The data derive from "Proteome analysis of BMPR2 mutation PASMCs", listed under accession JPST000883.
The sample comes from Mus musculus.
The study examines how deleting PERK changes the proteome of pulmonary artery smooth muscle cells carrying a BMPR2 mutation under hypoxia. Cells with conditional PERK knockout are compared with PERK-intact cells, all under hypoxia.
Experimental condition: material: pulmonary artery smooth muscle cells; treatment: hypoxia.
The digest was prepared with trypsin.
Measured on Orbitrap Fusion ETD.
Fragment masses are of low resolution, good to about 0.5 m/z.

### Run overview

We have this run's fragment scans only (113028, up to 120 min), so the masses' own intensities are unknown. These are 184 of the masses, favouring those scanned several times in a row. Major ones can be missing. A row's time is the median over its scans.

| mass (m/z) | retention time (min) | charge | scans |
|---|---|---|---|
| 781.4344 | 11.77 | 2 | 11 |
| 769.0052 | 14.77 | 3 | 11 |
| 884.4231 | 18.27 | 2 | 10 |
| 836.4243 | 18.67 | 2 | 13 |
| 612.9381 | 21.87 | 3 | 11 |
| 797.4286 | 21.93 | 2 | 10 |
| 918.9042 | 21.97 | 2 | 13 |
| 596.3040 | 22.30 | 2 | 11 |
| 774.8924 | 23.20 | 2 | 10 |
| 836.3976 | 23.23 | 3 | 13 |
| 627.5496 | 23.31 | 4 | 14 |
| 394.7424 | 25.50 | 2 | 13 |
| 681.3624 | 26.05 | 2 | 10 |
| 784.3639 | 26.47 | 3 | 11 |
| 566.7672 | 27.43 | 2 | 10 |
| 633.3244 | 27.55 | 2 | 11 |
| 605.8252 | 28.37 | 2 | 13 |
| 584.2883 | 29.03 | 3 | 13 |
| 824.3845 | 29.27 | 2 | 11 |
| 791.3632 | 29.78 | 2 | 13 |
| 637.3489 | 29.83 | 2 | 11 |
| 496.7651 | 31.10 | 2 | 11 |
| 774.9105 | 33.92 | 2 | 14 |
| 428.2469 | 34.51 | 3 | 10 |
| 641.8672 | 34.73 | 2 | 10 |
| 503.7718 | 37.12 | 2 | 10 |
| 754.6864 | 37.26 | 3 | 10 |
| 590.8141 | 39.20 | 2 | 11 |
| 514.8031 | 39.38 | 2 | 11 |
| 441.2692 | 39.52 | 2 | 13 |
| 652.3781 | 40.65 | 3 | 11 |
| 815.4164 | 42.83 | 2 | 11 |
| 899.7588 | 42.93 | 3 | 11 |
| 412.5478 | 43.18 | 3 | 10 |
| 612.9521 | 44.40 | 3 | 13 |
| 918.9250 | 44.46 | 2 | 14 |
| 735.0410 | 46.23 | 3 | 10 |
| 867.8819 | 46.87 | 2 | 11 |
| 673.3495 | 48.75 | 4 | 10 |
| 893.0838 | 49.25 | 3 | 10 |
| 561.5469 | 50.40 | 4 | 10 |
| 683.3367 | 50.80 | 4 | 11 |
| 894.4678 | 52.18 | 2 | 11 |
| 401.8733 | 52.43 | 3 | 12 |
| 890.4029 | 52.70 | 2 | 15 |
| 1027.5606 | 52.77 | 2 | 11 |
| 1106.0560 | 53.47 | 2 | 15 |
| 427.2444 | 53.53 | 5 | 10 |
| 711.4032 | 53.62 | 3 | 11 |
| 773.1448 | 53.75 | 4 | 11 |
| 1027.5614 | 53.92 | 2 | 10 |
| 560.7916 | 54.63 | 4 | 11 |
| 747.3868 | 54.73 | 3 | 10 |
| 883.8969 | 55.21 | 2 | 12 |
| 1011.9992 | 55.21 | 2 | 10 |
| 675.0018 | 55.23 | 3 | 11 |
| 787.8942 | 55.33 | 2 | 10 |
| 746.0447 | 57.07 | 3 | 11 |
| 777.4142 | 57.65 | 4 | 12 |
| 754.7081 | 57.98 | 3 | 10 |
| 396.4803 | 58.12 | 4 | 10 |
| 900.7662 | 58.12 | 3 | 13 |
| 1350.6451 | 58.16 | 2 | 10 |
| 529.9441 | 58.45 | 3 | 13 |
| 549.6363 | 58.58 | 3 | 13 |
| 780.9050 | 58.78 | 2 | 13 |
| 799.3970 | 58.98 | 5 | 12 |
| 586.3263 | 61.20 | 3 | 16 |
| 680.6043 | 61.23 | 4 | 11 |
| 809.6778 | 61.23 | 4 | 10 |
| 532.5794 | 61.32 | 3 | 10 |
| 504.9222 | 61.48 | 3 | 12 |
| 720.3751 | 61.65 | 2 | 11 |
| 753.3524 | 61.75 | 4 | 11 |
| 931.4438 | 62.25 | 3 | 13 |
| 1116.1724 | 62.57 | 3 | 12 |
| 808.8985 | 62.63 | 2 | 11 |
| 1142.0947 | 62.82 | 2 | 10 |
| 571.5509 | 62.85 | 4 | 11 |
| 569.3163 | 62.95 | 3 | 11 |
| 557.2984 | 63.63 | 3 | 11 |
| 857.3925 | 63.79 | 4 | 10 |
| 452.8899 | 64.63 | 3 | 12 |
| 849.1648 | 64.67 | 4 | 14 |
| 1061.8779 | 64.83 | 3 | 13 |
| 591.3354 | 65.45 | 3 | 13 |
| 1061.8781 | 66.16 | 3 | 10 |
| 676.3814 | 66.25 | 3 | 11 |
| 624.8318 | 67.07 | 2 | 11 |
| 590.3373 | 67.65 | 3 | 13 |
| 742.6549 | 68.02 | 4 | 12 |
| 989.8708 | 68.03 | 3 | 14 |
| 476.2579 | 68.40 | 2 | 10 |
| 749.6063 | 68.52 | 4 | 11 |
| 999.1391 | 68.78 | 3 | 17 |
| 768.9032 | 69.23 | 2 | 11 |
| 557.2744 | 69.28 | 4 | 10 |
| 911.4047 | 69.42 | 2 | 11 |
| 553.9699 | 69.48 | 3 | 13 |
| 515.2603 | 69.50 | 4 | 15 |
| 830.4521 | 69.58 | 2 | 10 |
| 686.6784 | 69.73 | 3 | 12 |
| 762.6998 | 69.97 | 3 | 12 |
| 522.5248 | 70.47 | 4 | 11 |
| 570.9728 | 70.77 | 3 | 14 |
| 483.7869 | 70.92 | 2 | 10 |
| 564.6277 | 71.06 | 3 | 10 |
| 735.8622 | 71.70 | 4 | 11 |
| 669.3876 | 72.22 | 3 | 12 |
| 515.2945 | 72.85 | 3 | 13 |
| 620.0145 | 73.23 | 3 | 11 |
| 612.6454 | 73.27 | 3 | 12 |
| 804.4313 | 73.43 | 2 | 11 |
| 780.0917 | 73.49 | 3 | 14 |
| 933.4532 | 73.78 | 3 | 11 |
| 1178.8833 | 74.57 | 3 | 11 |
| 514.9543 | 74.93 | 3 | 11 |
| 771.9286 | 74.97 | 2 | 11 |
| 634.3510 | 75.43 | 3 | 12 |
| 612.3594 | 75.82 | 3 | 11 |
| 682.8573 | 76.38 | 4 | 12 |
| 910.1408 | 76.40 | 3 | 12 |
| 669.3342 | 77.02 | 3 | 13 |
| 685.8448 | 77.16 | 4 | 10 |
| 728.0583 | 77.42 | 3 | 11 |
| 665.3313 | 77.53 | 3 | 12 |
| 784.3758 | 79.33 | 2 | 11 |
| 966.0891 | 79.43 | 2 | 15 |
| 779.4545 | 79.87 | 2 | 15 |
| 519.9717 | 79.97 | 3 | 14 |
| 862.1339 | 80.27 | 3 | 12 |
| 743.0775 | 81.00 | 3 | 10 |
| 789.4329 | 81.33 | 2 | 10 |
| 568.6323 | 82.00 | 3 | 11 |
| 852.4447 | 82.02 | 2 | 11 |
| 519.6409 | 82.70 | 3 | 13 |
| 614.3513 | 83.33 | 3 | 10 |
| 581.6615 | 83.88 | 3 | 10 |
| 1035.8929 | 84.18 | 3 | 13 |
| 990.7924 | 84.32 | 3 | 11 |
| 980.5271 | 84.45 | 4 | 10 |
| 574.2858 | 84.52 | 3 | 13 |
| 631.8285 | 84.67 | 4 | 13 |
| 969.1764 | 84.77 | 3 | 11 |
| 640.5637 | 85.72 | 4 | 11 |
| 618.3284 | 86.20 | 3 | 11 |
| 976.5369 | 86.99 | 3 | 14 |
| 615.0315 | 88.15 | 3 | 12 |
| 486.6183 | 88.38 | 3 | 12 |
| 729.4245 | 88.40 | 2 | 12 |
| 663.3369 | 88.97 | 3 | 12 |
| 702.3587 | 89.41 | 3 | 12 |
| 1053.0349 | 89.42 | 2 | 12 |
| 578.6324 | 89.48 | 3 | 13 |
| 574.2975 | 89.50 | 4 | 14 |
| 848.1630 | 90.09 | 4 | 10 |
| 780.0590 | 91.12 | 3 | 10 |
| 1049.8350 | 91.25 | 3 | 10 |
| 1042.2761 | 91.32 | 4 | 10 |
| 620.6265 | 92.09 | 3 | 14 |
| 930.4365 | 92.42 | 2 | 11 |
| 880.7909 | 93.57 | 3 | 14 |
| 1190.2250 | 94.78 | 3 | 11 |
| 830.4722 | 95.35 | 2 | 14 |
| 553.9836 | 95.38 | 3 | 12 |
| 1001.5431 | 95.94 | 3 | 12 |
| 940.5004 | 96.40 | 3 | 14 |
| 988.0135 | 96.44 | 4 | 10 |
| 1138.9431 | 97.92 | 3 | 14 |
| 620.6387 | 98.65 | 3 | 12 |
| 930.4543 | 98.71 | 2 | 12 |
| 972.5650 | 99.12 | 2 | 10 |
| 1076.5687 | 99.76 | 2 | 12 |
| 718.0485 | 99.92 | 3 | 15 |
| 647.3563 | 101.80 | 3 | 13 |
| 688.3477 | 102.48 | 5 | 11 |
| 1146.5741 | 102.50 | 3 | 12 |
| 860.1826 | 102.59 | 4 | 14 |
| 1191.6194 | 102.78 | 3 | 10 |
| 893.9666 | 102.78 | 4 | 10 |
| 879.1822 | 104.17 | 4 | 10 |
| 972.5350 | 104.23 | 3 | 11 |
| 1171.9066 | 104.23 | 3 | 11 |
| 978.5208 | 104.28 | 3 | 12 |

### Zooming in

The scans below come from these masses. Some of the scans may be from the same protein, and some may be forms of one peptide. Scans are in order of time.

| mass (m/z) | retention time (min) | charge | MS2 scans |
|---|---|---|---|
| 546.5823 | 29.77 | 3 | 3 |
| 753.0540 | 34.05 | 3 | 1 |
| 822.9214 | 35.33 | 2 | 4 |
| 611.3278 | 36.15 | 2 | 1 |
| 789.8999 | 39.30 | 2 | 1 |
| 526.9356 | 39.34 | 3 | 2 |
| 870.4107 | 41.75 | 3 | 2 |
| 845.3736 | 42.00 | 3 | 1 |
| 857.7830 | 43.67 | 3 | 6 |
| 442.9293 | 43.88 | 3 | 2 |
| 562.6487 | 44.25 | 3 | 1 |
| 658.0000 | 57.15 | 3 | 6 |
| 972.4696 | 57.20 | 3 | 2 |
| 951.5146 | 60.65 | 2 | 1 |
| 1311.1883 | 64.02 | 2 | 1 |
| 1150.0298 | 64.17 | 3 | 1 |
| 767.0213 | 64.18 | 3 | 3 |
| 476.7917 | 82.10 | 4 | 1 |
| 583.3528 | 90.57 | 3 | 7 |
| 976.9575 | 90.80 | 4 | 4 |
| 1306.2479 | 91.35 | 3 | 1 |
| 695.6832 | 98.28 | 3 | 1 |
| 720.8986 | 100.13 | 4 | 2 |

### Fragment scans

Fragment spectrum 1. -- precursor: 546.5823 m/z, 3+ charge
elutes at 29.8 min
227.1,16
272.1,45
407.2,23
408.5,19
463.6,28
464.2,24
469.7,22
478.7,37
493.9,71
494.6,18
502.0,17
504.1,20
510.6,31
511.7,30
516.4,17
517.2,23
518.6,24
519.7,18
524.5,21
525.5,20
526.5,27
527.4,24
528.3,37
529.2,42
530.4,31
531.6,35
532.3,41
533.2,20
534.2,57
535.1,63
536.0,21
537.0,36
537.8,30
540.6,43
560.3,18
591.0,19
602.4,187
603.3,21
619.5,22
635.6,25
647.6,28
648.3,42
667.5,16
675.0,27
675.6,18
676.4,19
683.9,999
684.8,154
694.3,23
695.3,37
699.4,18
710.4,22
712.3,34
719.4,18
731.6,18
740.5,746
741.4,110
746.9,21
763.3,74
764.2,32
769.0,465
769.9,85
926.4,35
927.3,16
Top candidate: TGLYNYYDDEKEK
Confidence in the match: confident
Other candidates: nothing close
Source protein: Serpin H1 (Serpinh1, P19324)
Matched peaks:
648.3	y5
763.3	y6
926.4	y7
602.4	y9^2
683.9	y10^2
740.5	y11^2
769.0	y12^2
272.1	b3
712.3	b6
694.3	b6-18
764.2	y6 iso1
927.3	y7 iso1

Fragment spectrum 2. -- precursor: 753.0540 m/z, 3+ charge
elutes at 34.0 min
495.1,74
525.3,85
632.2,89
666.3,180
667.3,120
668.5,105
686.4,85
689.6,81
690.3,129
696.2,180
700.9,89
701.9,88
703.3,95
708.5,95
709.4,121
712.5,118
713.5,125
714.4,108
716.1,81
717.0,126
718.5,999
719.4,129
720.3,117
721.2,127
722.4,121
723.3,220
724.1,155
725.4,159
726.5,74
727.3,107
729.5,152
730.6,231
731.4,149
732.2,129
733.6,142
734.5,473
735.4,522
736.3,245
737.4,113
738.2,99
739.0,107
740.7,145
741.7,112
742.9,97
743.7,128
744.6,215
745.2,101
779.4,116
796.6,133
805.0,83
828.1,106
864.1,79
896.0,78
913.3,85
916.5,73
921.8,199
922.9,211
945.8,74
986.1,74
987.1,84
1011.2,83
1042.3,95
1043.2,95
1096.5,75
Top candidate: TANKDHLVNAYNHLFESKR
Confidence in the match: fairly confident
Other candidates: nothing close
Source protein: Peptidyl-prolyl cis-trans isomerase FKBP3 (Fkbp3, Q62446)
Matched peaks:
666.3	y5
779.4	y6
916.5	y7
986.1	y16^2
1043.2	y17^2
796.6	b14^2
1042.3	b18^2

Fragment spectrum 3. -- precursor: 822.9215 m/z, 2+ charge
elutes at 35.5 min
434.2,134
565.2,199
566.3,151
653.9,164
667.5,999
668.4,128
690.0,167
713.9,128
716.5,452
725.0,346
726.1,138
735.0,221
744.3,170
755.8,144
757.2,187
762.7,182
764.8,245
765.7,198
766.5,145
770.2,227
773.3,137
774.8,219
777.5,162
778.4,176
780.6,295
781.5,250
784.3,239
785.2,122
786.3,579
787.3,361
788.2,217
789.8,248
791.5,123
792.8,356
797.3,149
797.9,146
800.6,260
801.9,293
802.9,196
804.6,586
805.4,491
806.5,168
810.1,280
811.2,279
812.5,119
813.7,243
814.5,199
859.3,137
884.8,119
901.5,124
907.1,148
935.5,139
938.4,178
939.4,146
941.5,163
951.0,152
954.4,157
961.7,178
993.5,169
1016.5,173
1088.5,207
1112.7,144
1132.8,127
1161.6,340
Top candidate: VPDYPGDDGSVLVRR
Confidence in the match: fairly confident
Other candidates: nothing close
Source protein: Prostaglandin G/H synthase 1 (Ptgs1, P22437)
Matched peaks:
786.3	y7
901.5	y8
1016.5	y9
667.5	y12^2
725.0	y13^2
744.3	b7
859.3	b8
787.3	y7 iso1

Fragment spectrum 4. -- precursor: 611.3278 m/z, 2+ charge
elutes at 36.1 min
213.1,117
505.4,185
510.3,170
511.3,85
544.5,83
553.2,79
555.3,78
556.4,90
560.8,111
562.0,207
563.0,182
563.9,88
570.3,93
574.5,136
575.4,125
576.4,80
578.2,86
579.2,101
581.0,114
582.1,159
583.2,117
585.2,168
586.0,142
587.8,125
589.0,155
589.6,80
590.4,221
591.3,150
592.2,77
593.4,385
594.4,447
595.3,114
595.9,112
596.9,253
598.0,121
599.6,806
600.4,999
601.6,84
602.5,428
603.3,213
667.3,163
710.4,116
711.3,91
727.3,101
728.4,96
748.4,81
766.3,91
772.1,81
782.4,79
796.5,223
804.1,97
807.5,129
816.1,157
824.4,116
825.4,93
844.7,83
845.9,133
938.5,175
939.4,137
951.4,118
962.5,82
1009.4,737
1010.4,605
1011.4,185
Top candidate: VLANNSLSFEK
Confidence in the match: confident
Other candidates: nothing close
Source protein: Signal recognition particle subunit SRP72 (Srp72, F8VQC1)
Matched peaks:
510.3	y4
710.4	y6
824.4	y7
938.5	y8
1009.4	y9
505.4	y9^2
562.0	y10^2
213.1	b2
599.6	b6
782.4	b8-17
602.5	p-18^2
1010.4	y9 iso1

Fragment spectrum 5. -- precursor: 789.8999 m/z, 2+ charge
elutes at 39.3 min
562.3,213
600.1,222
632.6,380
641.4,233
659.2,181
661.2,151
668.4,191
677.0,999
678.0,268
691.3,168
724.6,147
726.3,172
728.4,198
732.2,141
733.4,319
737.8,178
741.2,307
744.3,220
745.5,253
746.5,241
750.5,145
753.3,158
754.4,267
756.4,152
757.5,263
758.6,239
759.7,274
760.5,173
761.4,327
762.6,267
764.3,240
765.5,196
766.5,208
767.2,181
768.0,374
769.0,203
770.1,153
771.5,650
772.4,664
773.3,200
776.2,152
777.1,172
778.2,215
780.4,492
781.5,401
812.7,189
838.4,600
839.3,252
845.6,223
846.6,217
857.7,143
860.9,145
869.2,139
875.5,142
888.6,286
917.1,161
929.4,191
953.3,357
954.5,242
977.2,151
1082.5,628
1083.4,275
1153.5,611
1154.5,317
Top candidate: LLAQAEDFEQMKR
Confidence in the match: confident
Other candidates: nothing close
Source protein: V-type proton ATPase subunit d 2 (Atp6v0d2, Q80SY3)
Matched peaks:
562.3	y4
691.3	y5
838.4	y6
953.3	y7
1082.5	y8
1153.5	y9
641.4	y10^2
677.0	y11^2
733.4	y12^2
741.2	b7
839.3	y6 iso1
954.5	y7 iso1
1083.4	y8 iso1
1154.5	y9 iso1

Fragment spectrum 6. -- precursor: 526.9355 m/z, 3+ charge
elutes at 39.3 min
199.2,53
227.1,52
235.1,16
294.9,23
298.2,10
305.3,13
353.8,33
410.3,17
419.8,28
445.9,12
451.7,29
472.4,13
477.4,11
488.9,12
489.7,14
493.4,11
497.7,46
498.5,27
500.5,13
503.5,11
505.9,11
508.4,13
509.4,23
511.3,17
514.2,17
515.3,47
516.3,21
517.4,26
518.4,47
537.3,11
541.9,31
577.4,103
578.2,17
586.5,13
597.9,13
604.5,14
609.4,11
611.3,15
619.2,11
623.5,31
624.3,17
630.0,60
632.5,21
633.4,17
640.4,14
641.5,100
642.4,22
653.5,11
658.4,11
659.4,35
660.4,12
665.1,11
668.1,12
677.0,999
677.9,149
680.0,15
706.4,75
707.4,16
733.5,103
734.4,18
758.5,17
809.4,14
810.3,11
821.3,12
The same neutral mass as scan 5, in a different charge state and at about the same time. The peaks in common include scan 5's y10^2, y11^2 and y12^2.
Top candidate: LLAQAEDFEQMKR
Confidence in the match: confident
Other candidates: nothing close
Source protein: V-type proton ATPase subunit d 2 (Atp6v0d2, Q80SY3)
Matched peaks:
419.8	y6^2
541.9	y8^2
577.4	y9^2
641.5	y10^2
677.0	y11^2
451.7	y11^3
733.5	y12^2
227.1	b2
509.4	b9^2
630.0	b11-18^2
199.2	a2

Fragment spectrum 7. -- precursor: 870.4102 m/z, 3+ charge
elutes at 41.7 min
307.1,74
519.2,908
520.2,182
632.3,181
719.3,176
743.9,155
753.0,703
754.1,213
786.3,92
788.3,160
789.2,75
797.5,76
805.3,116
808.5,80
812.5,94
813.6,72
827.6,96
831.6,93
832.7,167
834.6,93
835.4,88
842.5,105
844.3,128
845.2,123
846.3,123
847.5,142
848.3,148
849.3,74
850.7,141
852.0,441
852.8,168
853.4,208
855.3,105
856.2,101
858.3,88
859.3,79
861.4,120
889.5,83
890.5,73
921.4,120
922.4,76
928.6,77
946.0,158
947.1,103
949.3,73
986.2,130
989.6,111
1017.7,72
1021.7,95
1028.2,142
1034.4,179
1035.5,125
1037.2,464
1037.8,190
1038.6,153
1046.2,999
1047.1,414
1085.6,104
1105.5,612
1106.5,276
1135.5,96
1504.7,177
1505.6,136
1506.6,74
Top candidate: NTGGKGGDYALAPGSQTSDLSLPDC(cam)K
Confidence in the match: fairly confident
Other candidates: nothing close
Source protein: H-2 class I histocompatibility antigen, K-B alpha chain (H2-K1, P01901)
Matched peaks:
307.1	y2
519.2	y4
632.3	y5
719.3	y6
1135.5	y10
1504.7	y14
753.0	y14^2
832.7	y25^3
921.4	b10
1105.5	b12
889.5	b19^2
946.0	b20^2
989.6	b21^2
1046.2	b22^2
743.9	y14-18^2
1037.2	b22-18^2
1085.6	b23-18^2
788.3	y15^2 or b17^2
1034.4	y9 or b11
520.2	y4 iso1
922.4	b10 iso1
1106.5	b12 iso1
1505.6	y14 iso1

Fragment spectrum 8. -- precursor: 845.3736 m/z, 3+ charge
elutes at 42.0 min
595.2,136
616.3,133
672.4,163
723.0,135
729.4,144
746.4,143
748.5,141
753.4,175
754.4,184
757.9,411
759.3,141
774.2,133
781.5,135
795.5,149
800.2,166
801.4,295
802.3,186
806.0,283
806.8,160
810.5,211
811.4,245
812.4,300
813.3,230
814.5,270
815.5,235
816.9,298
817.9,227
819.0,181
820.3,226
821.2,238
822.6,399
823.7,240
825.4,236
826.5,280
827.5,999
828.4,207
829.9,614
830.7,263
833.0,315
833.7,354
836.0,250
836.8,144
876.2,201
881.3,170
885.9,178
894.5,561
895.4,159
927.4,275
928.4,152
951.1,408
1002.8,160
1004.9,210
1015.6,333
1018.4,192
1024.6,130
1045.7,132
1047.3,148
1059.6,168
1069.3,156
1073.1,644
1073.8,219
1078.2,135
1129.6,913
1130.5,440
Top candidate: LYLDELEGSGNSGASC(cam)KDSSGEMK
Confidence in the match: confident
Other candidates: nothing close
Source protein: Golgi-associated PDZ and coiled-coil motif-containing protein (Gopc, Q8BH60)
Matched peaks:
881.3	y8
672.4	y13^2
757.9	y15^2
801.4	y16^2
829.9	y17^2
894.5	y18^2
951.1	y19^2
1015.6	y20^2
1073.1	y21^2
1129.6	y22^2
827.5	b16^2
616.3	b5-18
729.4	y14^2 or b6-18
753.4	y7 or y22^3

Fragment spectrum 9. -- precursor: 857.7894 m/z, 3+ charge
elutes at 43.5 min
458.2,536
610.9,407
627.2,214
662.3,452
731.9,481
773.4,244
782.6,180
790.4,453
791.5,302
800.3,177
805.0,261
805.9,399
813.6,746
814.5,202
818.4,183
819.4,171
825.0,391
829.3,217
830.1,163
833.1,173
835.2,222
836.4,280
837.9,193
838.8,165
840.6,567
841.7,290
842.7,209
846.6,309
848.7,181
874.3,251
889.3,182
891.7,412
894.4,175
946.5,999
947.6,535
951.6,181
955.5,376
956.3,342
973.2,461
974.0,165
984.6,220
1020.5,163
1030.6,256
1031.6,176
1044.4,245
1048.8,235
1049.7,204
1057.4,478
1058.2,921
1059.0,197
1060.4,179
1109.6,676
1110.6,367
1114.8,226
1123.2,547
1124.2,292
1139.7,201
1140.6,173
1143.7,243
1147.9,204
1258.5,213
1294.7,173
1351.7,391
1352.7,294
Top candidate: VGAVNADKHQSLGGQYGVQGFPTIK
Confidence in the match: fairly confident
Other candidates: nothing close
Source protein: Protein disulfide-isomerase A6 (Pdia6, Q922R8)
Matched peaks:
458.2	y4
662.3	y6
790.4	y7
889.3	y8
946.5	y9
1109.6	y10
1294.7	y12
1351.7	y13
840.6	y16^2
973.2	y18^2
1030.6	y19^2
1123.2	y21^2
805.9	y23^3
825.0	y24^3
627.2	b7
1020.5	b10
610.9	b12^2
731.9	b15^2
813.6	b16^2
891.7	b18^2
955.5	b19^2
1057.4	b21^2
773.4	y7-17
833.1	b17-18^2
947.6	y9 iso1
1110.6	y10 iso1
1352.7	y13 iso1

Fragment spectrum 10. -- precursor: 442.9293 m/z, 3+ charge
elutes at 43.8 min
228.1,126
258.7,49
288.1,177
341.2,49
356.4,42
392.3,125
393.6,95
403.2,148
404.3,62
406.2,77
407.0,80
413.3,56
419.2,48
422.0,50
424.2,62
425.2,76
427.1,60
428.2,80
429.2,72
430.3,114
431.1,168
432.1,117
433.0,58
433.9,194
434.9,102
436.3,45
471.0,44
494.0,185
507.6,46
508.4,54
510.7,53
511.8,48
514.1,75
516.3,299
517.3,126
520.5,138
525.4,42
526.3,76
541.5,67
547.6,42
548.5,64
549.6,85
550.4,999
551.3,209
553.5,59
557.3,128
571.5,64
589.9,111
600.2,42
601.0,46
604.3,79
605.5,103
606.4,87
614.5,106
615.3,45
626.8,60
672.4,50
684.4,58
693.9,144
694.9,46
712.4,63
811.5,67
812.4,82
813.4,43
Top candidate: VQLGKDAVLDLR
Confidence in the match: confident
Other candidates: nothing close
Source protein: Tapasin (Tapbp, Q9R233)
Matched peaks:
288.1	y2
403.2	y3
516.3	y4
494.0	y9^2
550.4	y10^2
614.5	y11^2
228.1	b2
341.2	b3
526.3	b5
712.4	b7
811.5	b8
520.5	b10^2
392.3	y7-18^2
605.5	y11-18^2
517.3	y4 iso1

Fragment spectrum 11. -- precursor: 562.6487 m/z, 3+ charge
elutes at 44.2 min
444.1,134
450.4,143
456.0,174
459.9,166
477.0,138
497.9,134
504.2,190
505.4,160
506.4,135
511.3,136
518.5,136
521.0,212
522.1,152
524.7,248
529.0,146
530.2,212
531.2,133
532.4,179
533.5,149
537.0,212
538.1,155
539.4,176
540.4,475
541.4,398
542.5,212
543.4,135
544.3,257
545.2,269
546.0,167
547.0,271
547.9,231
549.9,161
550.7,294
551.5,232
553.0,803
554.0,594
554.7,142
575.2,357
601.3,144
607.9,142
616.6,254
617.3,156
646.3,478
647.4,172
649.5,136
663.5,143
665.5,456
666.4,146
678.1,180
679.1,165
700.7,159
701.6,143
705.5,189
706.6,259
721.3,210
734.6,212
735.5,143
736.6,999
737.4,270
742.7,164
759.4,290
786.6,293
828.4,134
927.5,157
Top candidate: LTAADEKVVLAAEEVK
Confidence in the match: confident
Other candidates: nothing close
Source protein: Transport and Golgi organization protein 1 homolog (Mia3, Q8BI84)
Matched peaks:
504.2	y4
575.2	y5
646.3	y6
759.4	y7
607.9	y11^2
665.5	y12^2
736.6	y14^2
601.3	b6
828.4	b8
927.5	b9
521.0	b10^2
647.4	y6 iso1

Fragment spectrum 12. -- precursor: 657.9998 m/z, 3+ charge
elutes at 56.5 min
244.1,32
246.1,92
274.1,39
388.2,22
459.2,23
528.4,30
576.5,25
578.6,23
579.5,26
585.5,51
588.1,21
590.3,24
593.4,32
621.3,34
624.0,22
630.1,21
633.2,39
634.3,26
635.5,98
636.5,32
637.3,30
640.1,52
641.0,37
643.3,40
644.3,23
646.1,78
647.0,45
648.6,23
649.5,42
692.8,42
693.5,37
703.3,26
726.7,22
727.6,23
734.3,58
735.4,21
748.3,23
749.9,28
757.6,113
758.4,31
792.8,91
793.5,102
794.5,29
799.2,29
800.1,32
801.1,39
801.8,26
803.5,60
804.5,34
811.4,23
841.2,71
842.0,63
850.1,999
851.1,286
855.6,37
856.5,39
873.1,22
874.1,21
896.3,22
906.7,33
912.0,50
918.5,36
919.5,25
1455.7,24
Top candidate: C(cam)PITESLHYPSVEAQLK
Confidence in the match: leaning
Other candidates: C(cam)IPTESLHYPSVEAQLK, doubtful
The peaks leave doubt about the order of one residue pair.
Source protein: Ankyrin repeat domain-containing protein 53 (Ankrd53, Q3V0J4), if the peptide is right
Matched peaks for the leading candidate:
459.2	y4
906.7	y16^2
757.6	b13^2

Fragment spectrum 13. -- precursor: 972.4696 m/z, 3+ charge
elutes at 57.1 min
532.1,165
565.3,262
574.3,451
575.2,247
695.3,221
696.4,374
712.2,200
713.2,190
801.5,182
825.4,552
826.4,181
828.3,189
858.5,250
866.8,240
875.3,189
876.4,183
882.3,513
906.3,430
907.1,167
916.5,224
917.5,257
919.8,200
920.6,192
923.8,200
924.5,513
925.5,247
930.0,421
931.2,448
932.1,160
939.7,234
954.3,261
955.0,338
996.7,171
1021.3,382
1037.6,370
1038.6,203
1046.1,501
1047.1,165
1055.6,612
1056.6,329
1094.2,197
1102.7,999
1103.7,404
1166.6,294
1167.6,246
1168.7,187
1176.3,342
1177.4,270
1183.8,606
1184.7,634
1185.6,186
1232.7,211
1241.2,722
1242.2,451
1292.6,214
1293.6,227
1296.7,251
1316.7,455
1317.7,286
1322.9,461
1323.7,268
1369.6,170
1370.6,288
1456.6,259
Relative to scan 1, this peptide measures about 1277.66 Da heavier. Recurring here: that scan's b6. Moved by the same mass, divided by the ion's charge: scan 1's y9^2 to 1241.2 (y20^2 here), y10^2 to 1322.9 (y21^2 here).
Top candidate: TGLYNYYDDEKEKLQMVEMPLAHK
Confidence in the match: confident
Other candidates: nothing close
Source protein: Serpin H1 (Serpinh1, P19324)
Matched peaks:
565.3	y5
696.4	y6
825.4	y7
924.5	y8
1055.6	y9
1296.7	y11
906.3	y15^2
1021.3	y17^2
1102.7	y18^2
1241.2	y20^2
1322.9	y21^2
882.3	y21^3
919.8	y22^3
712.2	b6
875.3	b7
866.8	b14^2
931.2	b15^2
996.7	b16^2
1046.1	b17^2
1176.3	b19^2
1316.7	b22^2
1166.6	y10-17
695.3	b6-17
801.5	b13-18^2
826.4	y7 iso1
925.5	y8 iso1
1056.6	y9 iso1
1167.6	y10-17 iso1

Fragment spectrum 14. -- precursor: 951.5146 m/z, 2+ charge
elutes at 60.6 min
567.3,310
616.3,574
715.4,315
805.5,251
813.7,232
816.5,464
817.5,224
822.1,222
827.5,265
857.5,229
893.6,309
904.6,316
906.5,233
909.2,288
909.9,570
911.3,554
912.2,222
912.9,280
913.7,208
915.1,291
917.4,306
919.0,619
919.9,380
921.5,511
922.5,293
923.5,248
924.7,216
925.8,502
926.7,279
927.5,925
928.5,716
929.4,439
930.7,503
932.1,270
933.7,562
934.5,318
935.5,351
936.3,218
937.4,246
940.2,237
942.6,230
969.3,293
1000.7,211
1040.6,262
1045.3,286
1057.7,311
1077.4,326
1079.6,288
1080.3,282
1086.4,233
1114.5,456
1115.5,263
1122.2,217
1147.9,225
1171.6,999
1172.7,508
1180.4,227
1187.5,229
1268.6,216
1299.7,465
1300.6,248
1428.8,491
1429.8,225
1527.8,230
Top candidate: STSVVEQGGIQTVDQLIK
Confidence in the match: confident
Other candidates: nothing close
Source protein: Programmed cell death 6-interacting protein (Pdcd6ip, Q9WU78)
Matched peaks:
616.3	y5
715.4	y6
816.5	y7
1057.7	y9
1114.5	y10
1171.6	y11
1299.7	y12
1428.8	y13
1527.8	y14
857.5	y16^2
1086.4	b11
1187.5	b12
1040.6	y9-17
1268.6	b13-18
942.6	p-18^2
817.5	y7 iso1
1115.5	y10 iso1
1172.7	y11 iso1
1300.6	y12 iso1
1429.8	y13 iso1

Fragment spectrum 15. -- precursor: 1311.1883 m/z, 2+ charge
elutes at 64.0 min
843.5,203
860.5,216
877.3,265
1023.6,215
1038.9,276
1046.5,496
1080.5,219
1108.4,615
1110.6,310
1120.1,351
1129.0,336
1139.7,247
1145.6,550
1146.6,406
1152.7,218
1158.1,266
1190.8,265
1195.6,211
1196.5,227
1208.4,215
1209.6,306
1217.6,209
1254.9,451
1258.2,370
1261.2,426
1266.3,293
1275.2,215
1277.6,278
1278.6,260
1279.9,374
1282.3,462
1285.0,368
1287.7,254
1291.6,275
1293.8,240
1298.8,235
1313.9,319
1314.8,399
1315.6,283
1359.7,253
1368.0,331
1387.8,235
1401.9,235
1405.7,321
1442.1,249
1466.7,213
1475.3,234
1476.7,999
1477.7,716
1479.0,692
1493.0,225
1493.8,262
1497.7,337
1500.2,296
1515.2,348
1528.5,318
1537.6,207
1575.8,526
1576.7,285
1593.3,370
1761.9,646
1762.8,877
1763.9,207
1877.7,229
Top candidate: LKYQVLDGEVYPPSVEQASVLMR
Confidence in the match: fairly confident
Other candidates: nothing close
Source protein: Prostaglandin G/H synthase 1 (Ptgs1, P22437)
Matched peaks:
1313.9	y12
1476.7	y13
1575.8	y14
1761.9	y16
1190.8	y21^2
1254.9	y22^2
860.5	b7
1046.5	b9
1145.6	b10
1405.7	b12
843.5	b7-17
1291.6	b11-17
1387.8	b12-18
1146.6	b10 iso1
1477.7	y13 iso1
1576.7	y14 iso1
1762.8	y16 iso1

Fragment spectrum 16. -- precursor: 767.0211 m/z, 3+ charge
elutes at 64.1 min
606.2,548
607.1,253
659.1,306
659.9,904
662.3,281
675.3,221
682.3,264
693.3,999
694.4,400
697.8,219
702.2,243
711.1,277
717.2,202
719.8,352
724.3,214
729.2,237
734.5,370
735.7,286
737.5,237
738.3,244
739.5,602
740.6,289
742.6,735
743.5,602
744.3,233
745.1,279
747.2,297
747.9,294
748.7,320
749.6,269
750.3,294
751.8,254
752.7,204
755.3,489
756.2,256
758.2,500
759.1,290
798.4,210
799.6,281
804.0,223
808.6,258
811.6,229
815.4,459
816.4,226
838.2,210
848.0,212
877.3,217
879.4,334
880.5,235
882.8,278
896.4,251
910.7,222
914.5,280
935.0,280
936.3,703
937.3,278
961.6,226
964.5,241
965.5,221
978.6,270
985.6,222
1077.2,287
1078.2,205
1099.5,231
Top candidate: WEVAAERAWTGGTESEMFNK
Confidence in the match: fairly confident
Other candidates: nothing close
Source protein: DNA polymerase subunit gamma-1 (Polg, P54099)
Matched peaks:
755.3	y6
985.6	y8
1077.2	b19^2
1099.5	y10 or b9
756.2	y6 iso1

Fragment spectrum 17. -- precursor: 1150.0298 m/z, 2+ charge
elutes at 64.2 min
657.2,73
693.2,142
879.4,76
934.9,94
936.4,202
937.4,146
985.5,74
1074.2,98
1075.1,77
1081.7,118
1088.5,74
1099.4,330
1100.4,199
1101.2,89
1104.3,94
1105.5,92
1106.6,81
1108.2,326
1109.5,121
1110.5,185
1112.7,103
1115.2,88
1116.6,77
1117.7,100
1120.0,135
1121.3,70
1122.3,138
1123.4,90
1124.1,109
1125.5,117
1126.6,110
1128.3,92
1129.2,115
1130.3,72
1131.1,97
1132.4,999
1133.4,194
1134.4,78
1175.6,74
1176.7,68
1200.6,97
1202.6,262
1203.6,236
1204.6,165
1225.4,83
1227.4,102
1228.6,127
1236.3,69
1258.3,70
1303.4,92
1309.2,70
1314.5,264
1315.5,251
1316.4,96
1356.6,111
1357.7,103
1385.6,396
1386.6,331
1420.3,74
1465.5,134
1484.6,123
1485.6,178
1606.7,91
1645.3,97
Top candidate: WEVAAERAWTGGTESEMFNK
Confidence in the match: tentative
Other candidates: nothing close
Source protein: DNA polymerase subunit gamma-1 (Polg, P54099), if the peptide is right
Matched peaks:
985.5	y8
1314.5	b12
1099.4	y10 or b9
1200.6	b10 or y11
1315.5	b12 iso1

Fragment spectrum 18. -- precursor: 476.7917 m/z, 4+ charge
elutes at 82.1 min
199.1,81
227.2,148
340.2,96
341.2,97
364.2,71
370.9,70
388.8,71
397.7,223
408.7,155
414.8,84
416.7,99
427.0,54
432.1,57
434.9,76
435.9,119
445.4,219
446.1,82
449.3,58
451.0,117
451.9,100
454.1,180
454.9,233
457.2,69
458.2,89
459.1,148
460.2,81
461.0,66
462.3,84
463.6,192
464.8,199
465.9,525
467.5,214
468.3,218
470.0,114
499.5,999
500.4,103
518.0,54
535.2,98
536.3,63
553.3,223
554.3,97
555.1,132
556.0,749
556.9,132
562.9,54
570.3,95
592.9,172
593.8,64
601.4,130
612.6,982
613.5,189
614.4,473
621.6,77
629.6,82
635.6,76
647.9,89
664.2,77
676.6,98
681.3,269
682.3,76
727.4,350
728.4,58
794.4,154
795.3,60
Top candidate: QLPDVQLLAQQLLLRR
Confidence in the match: confident
Other candidates: nothing close
Source protein: Prostaglandin G/H synthase 1 (Ptgs1, P22437)
Matched peaks:
499.5	y8^2
556.0	y9^2
612.6	y10^2
676.6	y11^2
454.1	b4
553.3	b5
681.3	b6
794.4	b7
535.2	b5-18
664.2	b6-17
554.3	b5 iso1
682.3	b6 iso1
795.3	b7 iso1

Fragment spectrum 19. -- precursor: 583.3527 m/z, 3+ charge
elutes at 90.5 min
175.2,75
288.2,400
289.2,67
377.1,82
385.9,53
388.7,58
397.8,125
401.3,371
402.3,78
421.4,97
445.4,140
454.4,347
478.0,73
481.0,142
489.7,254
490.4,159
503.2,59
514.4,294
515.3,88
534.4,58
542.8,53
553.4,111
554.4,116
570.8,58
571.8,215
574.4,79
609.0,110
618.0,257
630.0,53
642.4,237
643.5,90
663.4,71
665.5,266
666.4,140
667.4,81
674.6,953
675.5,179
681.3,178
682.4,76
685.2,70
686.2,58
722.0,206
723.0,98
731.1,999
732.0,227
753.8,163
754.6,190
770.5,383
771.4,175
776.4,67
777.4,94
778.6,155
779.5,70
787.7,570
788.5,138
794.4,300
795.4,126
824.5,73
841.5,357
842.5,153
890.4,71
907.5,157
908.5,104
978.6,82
Against scan 18, the neutral mass is about 156.10 Da lighter. Shared peaks include scan 18's b5, b6 and b7. Moved by the same mass, divided by the ion's charge: that scan's y8^2 to 421.4 (y7^2 here), y9^2 to 478.0 (y8^2 here), y10^2 to 534.4 (y9^2 here).
Top candidate: QLPDVQLLAQQLLLR
Confidence in the match: confident
Other candidates: nothing close
Source protein: Prostaglandin G/H synthase 1 (Ptgs1, P22437)
Matched peaks:
175.2	y1
288.2	y2
401.3	y3
514.4	y4
642.4	y5
770.5	y6
385.9	y6^2
841.5	y7
421.4	y7^2
478.0	y8^2
534.4	y9^2
553.4	b5
681.3	b6
794.4	b7
397.8	b7^2
907.5	b8
454.4	b8^2
978.6	b9
489.7	b9^2
618.0	b11^2
674.6	b12^2
731.1	b13^2
787.7	b14^2
824.5	y7-17
663.4	b6-18
776.4	b7-18
388.7	b7-18^2
445.4	b8-18^2
481.0	b9-18^2
609.0	b11-18^2
665.5	b12-18^2
722.0	b13-18^2
778.6	b14-18^2
402.3	y3 iso1
515.3	y4 iso1
643.5	y5 iso1
682.4	b6 iso1
771.4	y6 iso1
795.4	b7 iso1
842.5	y7 iso1
908.5	b8 iso1

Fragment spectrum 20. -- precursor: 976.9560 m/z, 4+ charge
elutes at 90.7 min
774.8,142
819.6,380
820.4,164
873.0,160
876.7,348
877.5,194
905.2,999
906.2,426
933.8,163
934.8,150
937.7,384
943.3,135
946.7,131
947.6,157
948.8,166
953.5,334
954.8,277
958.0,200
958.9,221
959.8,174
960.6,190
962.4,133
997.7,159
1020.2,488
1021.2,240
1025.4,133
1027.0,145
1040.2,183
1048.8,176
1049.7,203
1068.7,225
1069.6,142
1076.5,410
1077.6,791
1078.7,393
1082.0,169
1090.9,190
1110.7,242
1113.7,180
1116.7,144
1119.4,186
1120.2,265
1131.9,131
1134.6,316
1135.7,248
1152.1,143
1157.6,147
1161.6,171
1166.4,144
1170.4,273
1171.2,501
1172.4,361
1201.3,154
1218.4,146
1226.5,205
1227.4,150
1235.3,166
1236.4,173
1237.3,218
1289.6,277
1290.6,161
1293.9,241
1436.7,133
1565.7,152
Top candidate: DLYLASVFHATAFEWDTEGNPFDQDIYGREELR
Confidence in the match: fairly confident
Other candidates: nothing close
Source protein: Serpin H1 (Serpinh1, P19324)
Matched peaks:
819.6	y13^2
905.2	y15^2
1020.2	y17^2
1235.3	y20^2
1218.4	b11
1289.6	b12
1436.7	b13
1565.7	b14
933.8	b16^2
1040.2	b18-18^2
876.7	b15^2 or y14^2
1048.8	y26^3 or b18^2
1077.6	y18^2 or b19^2
1134.6	b20^2 or y29^3
1290.6	b12 iso1

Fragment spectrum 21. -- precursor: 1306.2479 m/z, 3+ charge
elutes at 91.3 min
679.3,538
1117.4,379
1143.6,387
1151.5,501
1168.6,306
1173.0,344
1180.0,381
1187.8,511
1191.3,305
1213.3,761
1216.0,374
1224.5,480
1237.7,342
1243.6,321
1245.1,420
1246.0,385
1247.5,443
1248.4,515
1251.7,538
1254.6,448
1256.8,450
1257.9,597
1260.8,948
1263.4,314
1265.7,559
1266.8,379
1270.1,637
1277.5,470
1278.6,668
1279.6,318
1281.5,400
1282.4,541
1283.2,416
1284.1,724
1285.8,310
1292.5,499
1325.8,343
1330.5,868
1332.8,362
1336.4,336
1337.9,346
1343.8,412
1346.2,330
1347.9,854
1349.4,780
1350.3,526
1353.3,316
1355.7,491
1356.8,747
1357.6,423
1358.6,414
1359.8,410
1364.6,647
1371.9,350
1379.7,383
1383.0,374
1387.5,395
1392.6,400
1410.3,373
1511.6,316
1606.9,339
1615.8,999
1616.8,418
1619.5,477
Top candidate: SC(cam)YYLPC(cam)FVTSKNEC(cam)LWTDMLSNFGYPGYQSK as its M+1 isotope
Confidence in the match: doubtful
Other candidates: SC(cam)YYLPC(cam)FVTSKN(deam)EC(cam)LWTDMLSNFGYPGYQSK, doubtful; SC(cam)YYLPC(cam)FVTSKNEC(cam)LWTDMLSN(deam)FGYPGYQSK, doubtful
A deamidated peptide is hard to tell from a heavier isotope of the unmodified one.
Source protein: Metalloproteinase inhibitor 3 (Timp3, P39876), if the peptide is right
Matched peaks for the leading candidate:
679.3	y6
1247.5	y11
1213.3	b19^2
1278.6	b20^2
1619.5	b26^2

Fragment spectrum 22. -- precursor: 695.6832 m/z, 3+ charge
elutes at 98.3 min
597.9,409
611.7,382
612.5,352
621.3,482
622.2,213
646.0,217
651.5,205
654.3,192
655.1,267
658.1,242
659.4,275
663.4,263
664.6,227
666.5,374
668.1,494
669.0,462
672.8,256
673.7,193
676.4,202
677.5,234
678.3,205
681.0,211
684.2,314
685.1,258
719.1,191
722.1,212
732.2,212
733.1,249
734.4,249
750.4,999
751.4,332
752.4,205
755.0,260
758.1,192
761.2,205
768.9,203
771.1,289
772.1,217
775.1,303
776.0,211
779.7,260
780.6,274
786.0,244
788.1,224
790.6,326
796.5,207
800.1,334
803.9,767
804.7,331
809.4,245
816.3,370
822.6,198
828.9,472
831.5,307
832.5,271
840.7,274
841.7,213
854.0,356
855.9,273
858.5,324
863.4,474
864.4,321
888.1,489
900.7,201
Top candidate: YFDVRELEGLLEDMSIR
Confidence in the match: confident
Other candidates: nothing close
Source protein: Transport and Golgi organization protein 1 homolog (Mia3, Q8BI84)
Matched peaks:
621.3	y5
750.4	y6
863.4	y7
888.1	y15^2
790.6	b13^2
855.9	b14^2
622.2	y5 iso1
751.4	y6 iso1
864.4	y7 iso1

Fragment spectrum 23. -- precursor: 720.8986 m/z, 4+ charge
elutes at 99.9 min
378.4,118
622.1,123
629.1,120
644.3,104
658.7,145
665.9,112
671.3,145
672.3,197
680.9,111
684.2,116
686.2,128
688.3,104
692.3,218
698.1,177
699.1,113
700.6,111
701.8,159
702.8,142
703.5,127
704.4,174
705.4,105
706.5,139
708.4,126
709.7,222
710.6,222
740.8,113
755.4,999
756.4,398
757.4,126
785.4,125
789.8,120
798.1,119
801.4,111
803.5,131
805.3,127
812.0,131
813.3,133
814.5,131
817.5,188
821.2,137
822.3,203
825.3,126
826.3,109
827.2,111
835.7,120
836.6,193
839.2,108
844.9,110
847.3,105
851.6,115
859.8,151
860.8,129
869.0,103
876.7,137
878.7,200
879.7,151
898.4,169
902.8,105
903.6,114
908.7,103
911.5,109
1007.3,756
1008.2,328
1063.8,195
Top candidate: STSVVEQGGIQTVDQLIKELPELLQR
Confidence in the match: fairly confident
Other candidates: nothing close
Source protein: Programmed cell death 6-interacting protein (Pdcd6ip, Q9WU78)
Matched peaks:
755.4	y6
798.1	y13^2
878.7	b17^2
1007.3	b19^2
1063.8	b20^2
756.4	y6 iso1

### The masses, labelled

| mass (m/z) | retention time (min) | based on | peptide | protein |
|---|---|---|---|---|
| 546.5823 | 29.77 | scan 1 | TGLYNYYDDEKEK | Serpinh1 |
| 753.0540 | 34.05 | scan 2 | TANKDHLVNAYNHLFESKR | Fkbp3 |
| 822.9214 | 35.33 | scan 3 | VPDYPGDDGSVLVRR | Ptgs1 |
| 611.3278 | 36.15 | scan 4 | VLANNSLSFEK | Srp72 |
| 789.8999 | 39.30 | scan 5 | LLAQAEDFEQMKR | Atp6v0d2 |
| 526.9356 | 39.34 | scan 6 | LLAQAEDFEQMKR | Atp6v0d2 |
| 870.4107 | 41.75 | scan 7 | NTGGKGGDYALAPGSQTSDLSLPDC(cam)K | H2-K1 |
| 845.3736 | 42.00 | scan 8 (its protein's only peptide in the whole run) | LYLDELEGSGNSGASC(cam)KDSSGEMK | Gopc (rests on one peptide) |
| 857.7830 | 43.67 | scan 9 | VGAVNADKHQSLGGQYGVQGFPTIK | Pdia6 |
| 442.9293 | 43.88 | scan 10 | VQLGKDAVLDLR | Tapbp |
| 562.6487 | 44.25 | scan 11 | LTAADEKVVLAAEEVK | Mia3 |
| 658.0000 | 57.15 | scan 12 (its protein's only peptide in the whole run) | C(cam)PITESLHYPSVEAQLK (uncertain) | Ankrd53, if the peptide is right (rests on one peptide) |
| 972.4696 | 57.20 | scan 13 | TGLYNYYDDEKEKLQMVEMPLAHK | Serpinh1 |
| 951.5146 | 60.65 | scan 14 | STSVVEQGGIQTVDQLIK | Pdcd6ip |
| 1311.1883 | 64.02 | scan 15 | LKYQVLDGEVYPPSVEQASVLMR | Ptgs1 |
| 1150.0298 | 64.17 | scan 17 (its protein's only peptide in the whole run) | WEVAAERAWTGGTESEMFNK (uncertain) | Polg, if the peptide is right (rests on one peptide) |
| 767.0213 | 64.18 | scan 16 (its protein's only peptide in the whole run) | WEVAAERAWTGGTESEMFNK | Polg (rests on one peptide) |
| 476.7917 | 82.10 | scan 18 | QLPDVQLLAQQLLLRR | Ptgs1 |
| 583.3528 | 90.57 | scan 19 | QLPDVQLLAQQLLLR | Ptgs1 |
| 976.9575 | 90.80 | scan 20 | DLYLASVFHATAFEWDTEGNPFDQDIYGREELR | Serpinh1 |
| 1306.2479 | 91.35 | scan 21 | SC(cam)YYLPC(cam)FVTSKNEC(cam)LWTDMLSNFGYPGYQSK as its M+1 isotope (only a guess) | Timp3, if the peptide is right |
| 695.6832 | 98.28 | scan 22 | YFDVRELEGLLEDMSIR | Mia3 |
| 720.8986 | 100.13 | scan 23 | STSVVEQGGIQTVDQLIKELPELLQR | Pdcd6ip |

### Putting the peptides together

- Scans 1, 13 and 20: 3 peptides of Serpin H1 (Serpinh1, P19324). These scans cover residues 239-262 and 344-376 of its 417 residues.
- Scans 3, 15, 18 and 19: 4 peptides of Prostaglandin G/H synthase 1 (Ptgs1, P22437). These scans cover residues 172-187, 254-276 and 584-598 of its 602 residues.
- Scans 11 and 22: 2 peptides of Transport and Golgi organization protein 1 homolog (Mia3, Q8BI84). These scans cover residues 923-939 and 1579-1594 of its 1930 residues.
- Scans 14 and 23: 2 peptides of Programmed cell death 6-interacting protein (Pdcd6ip, Q9WU78). These scans cover residues 421-446 of its 869 residues.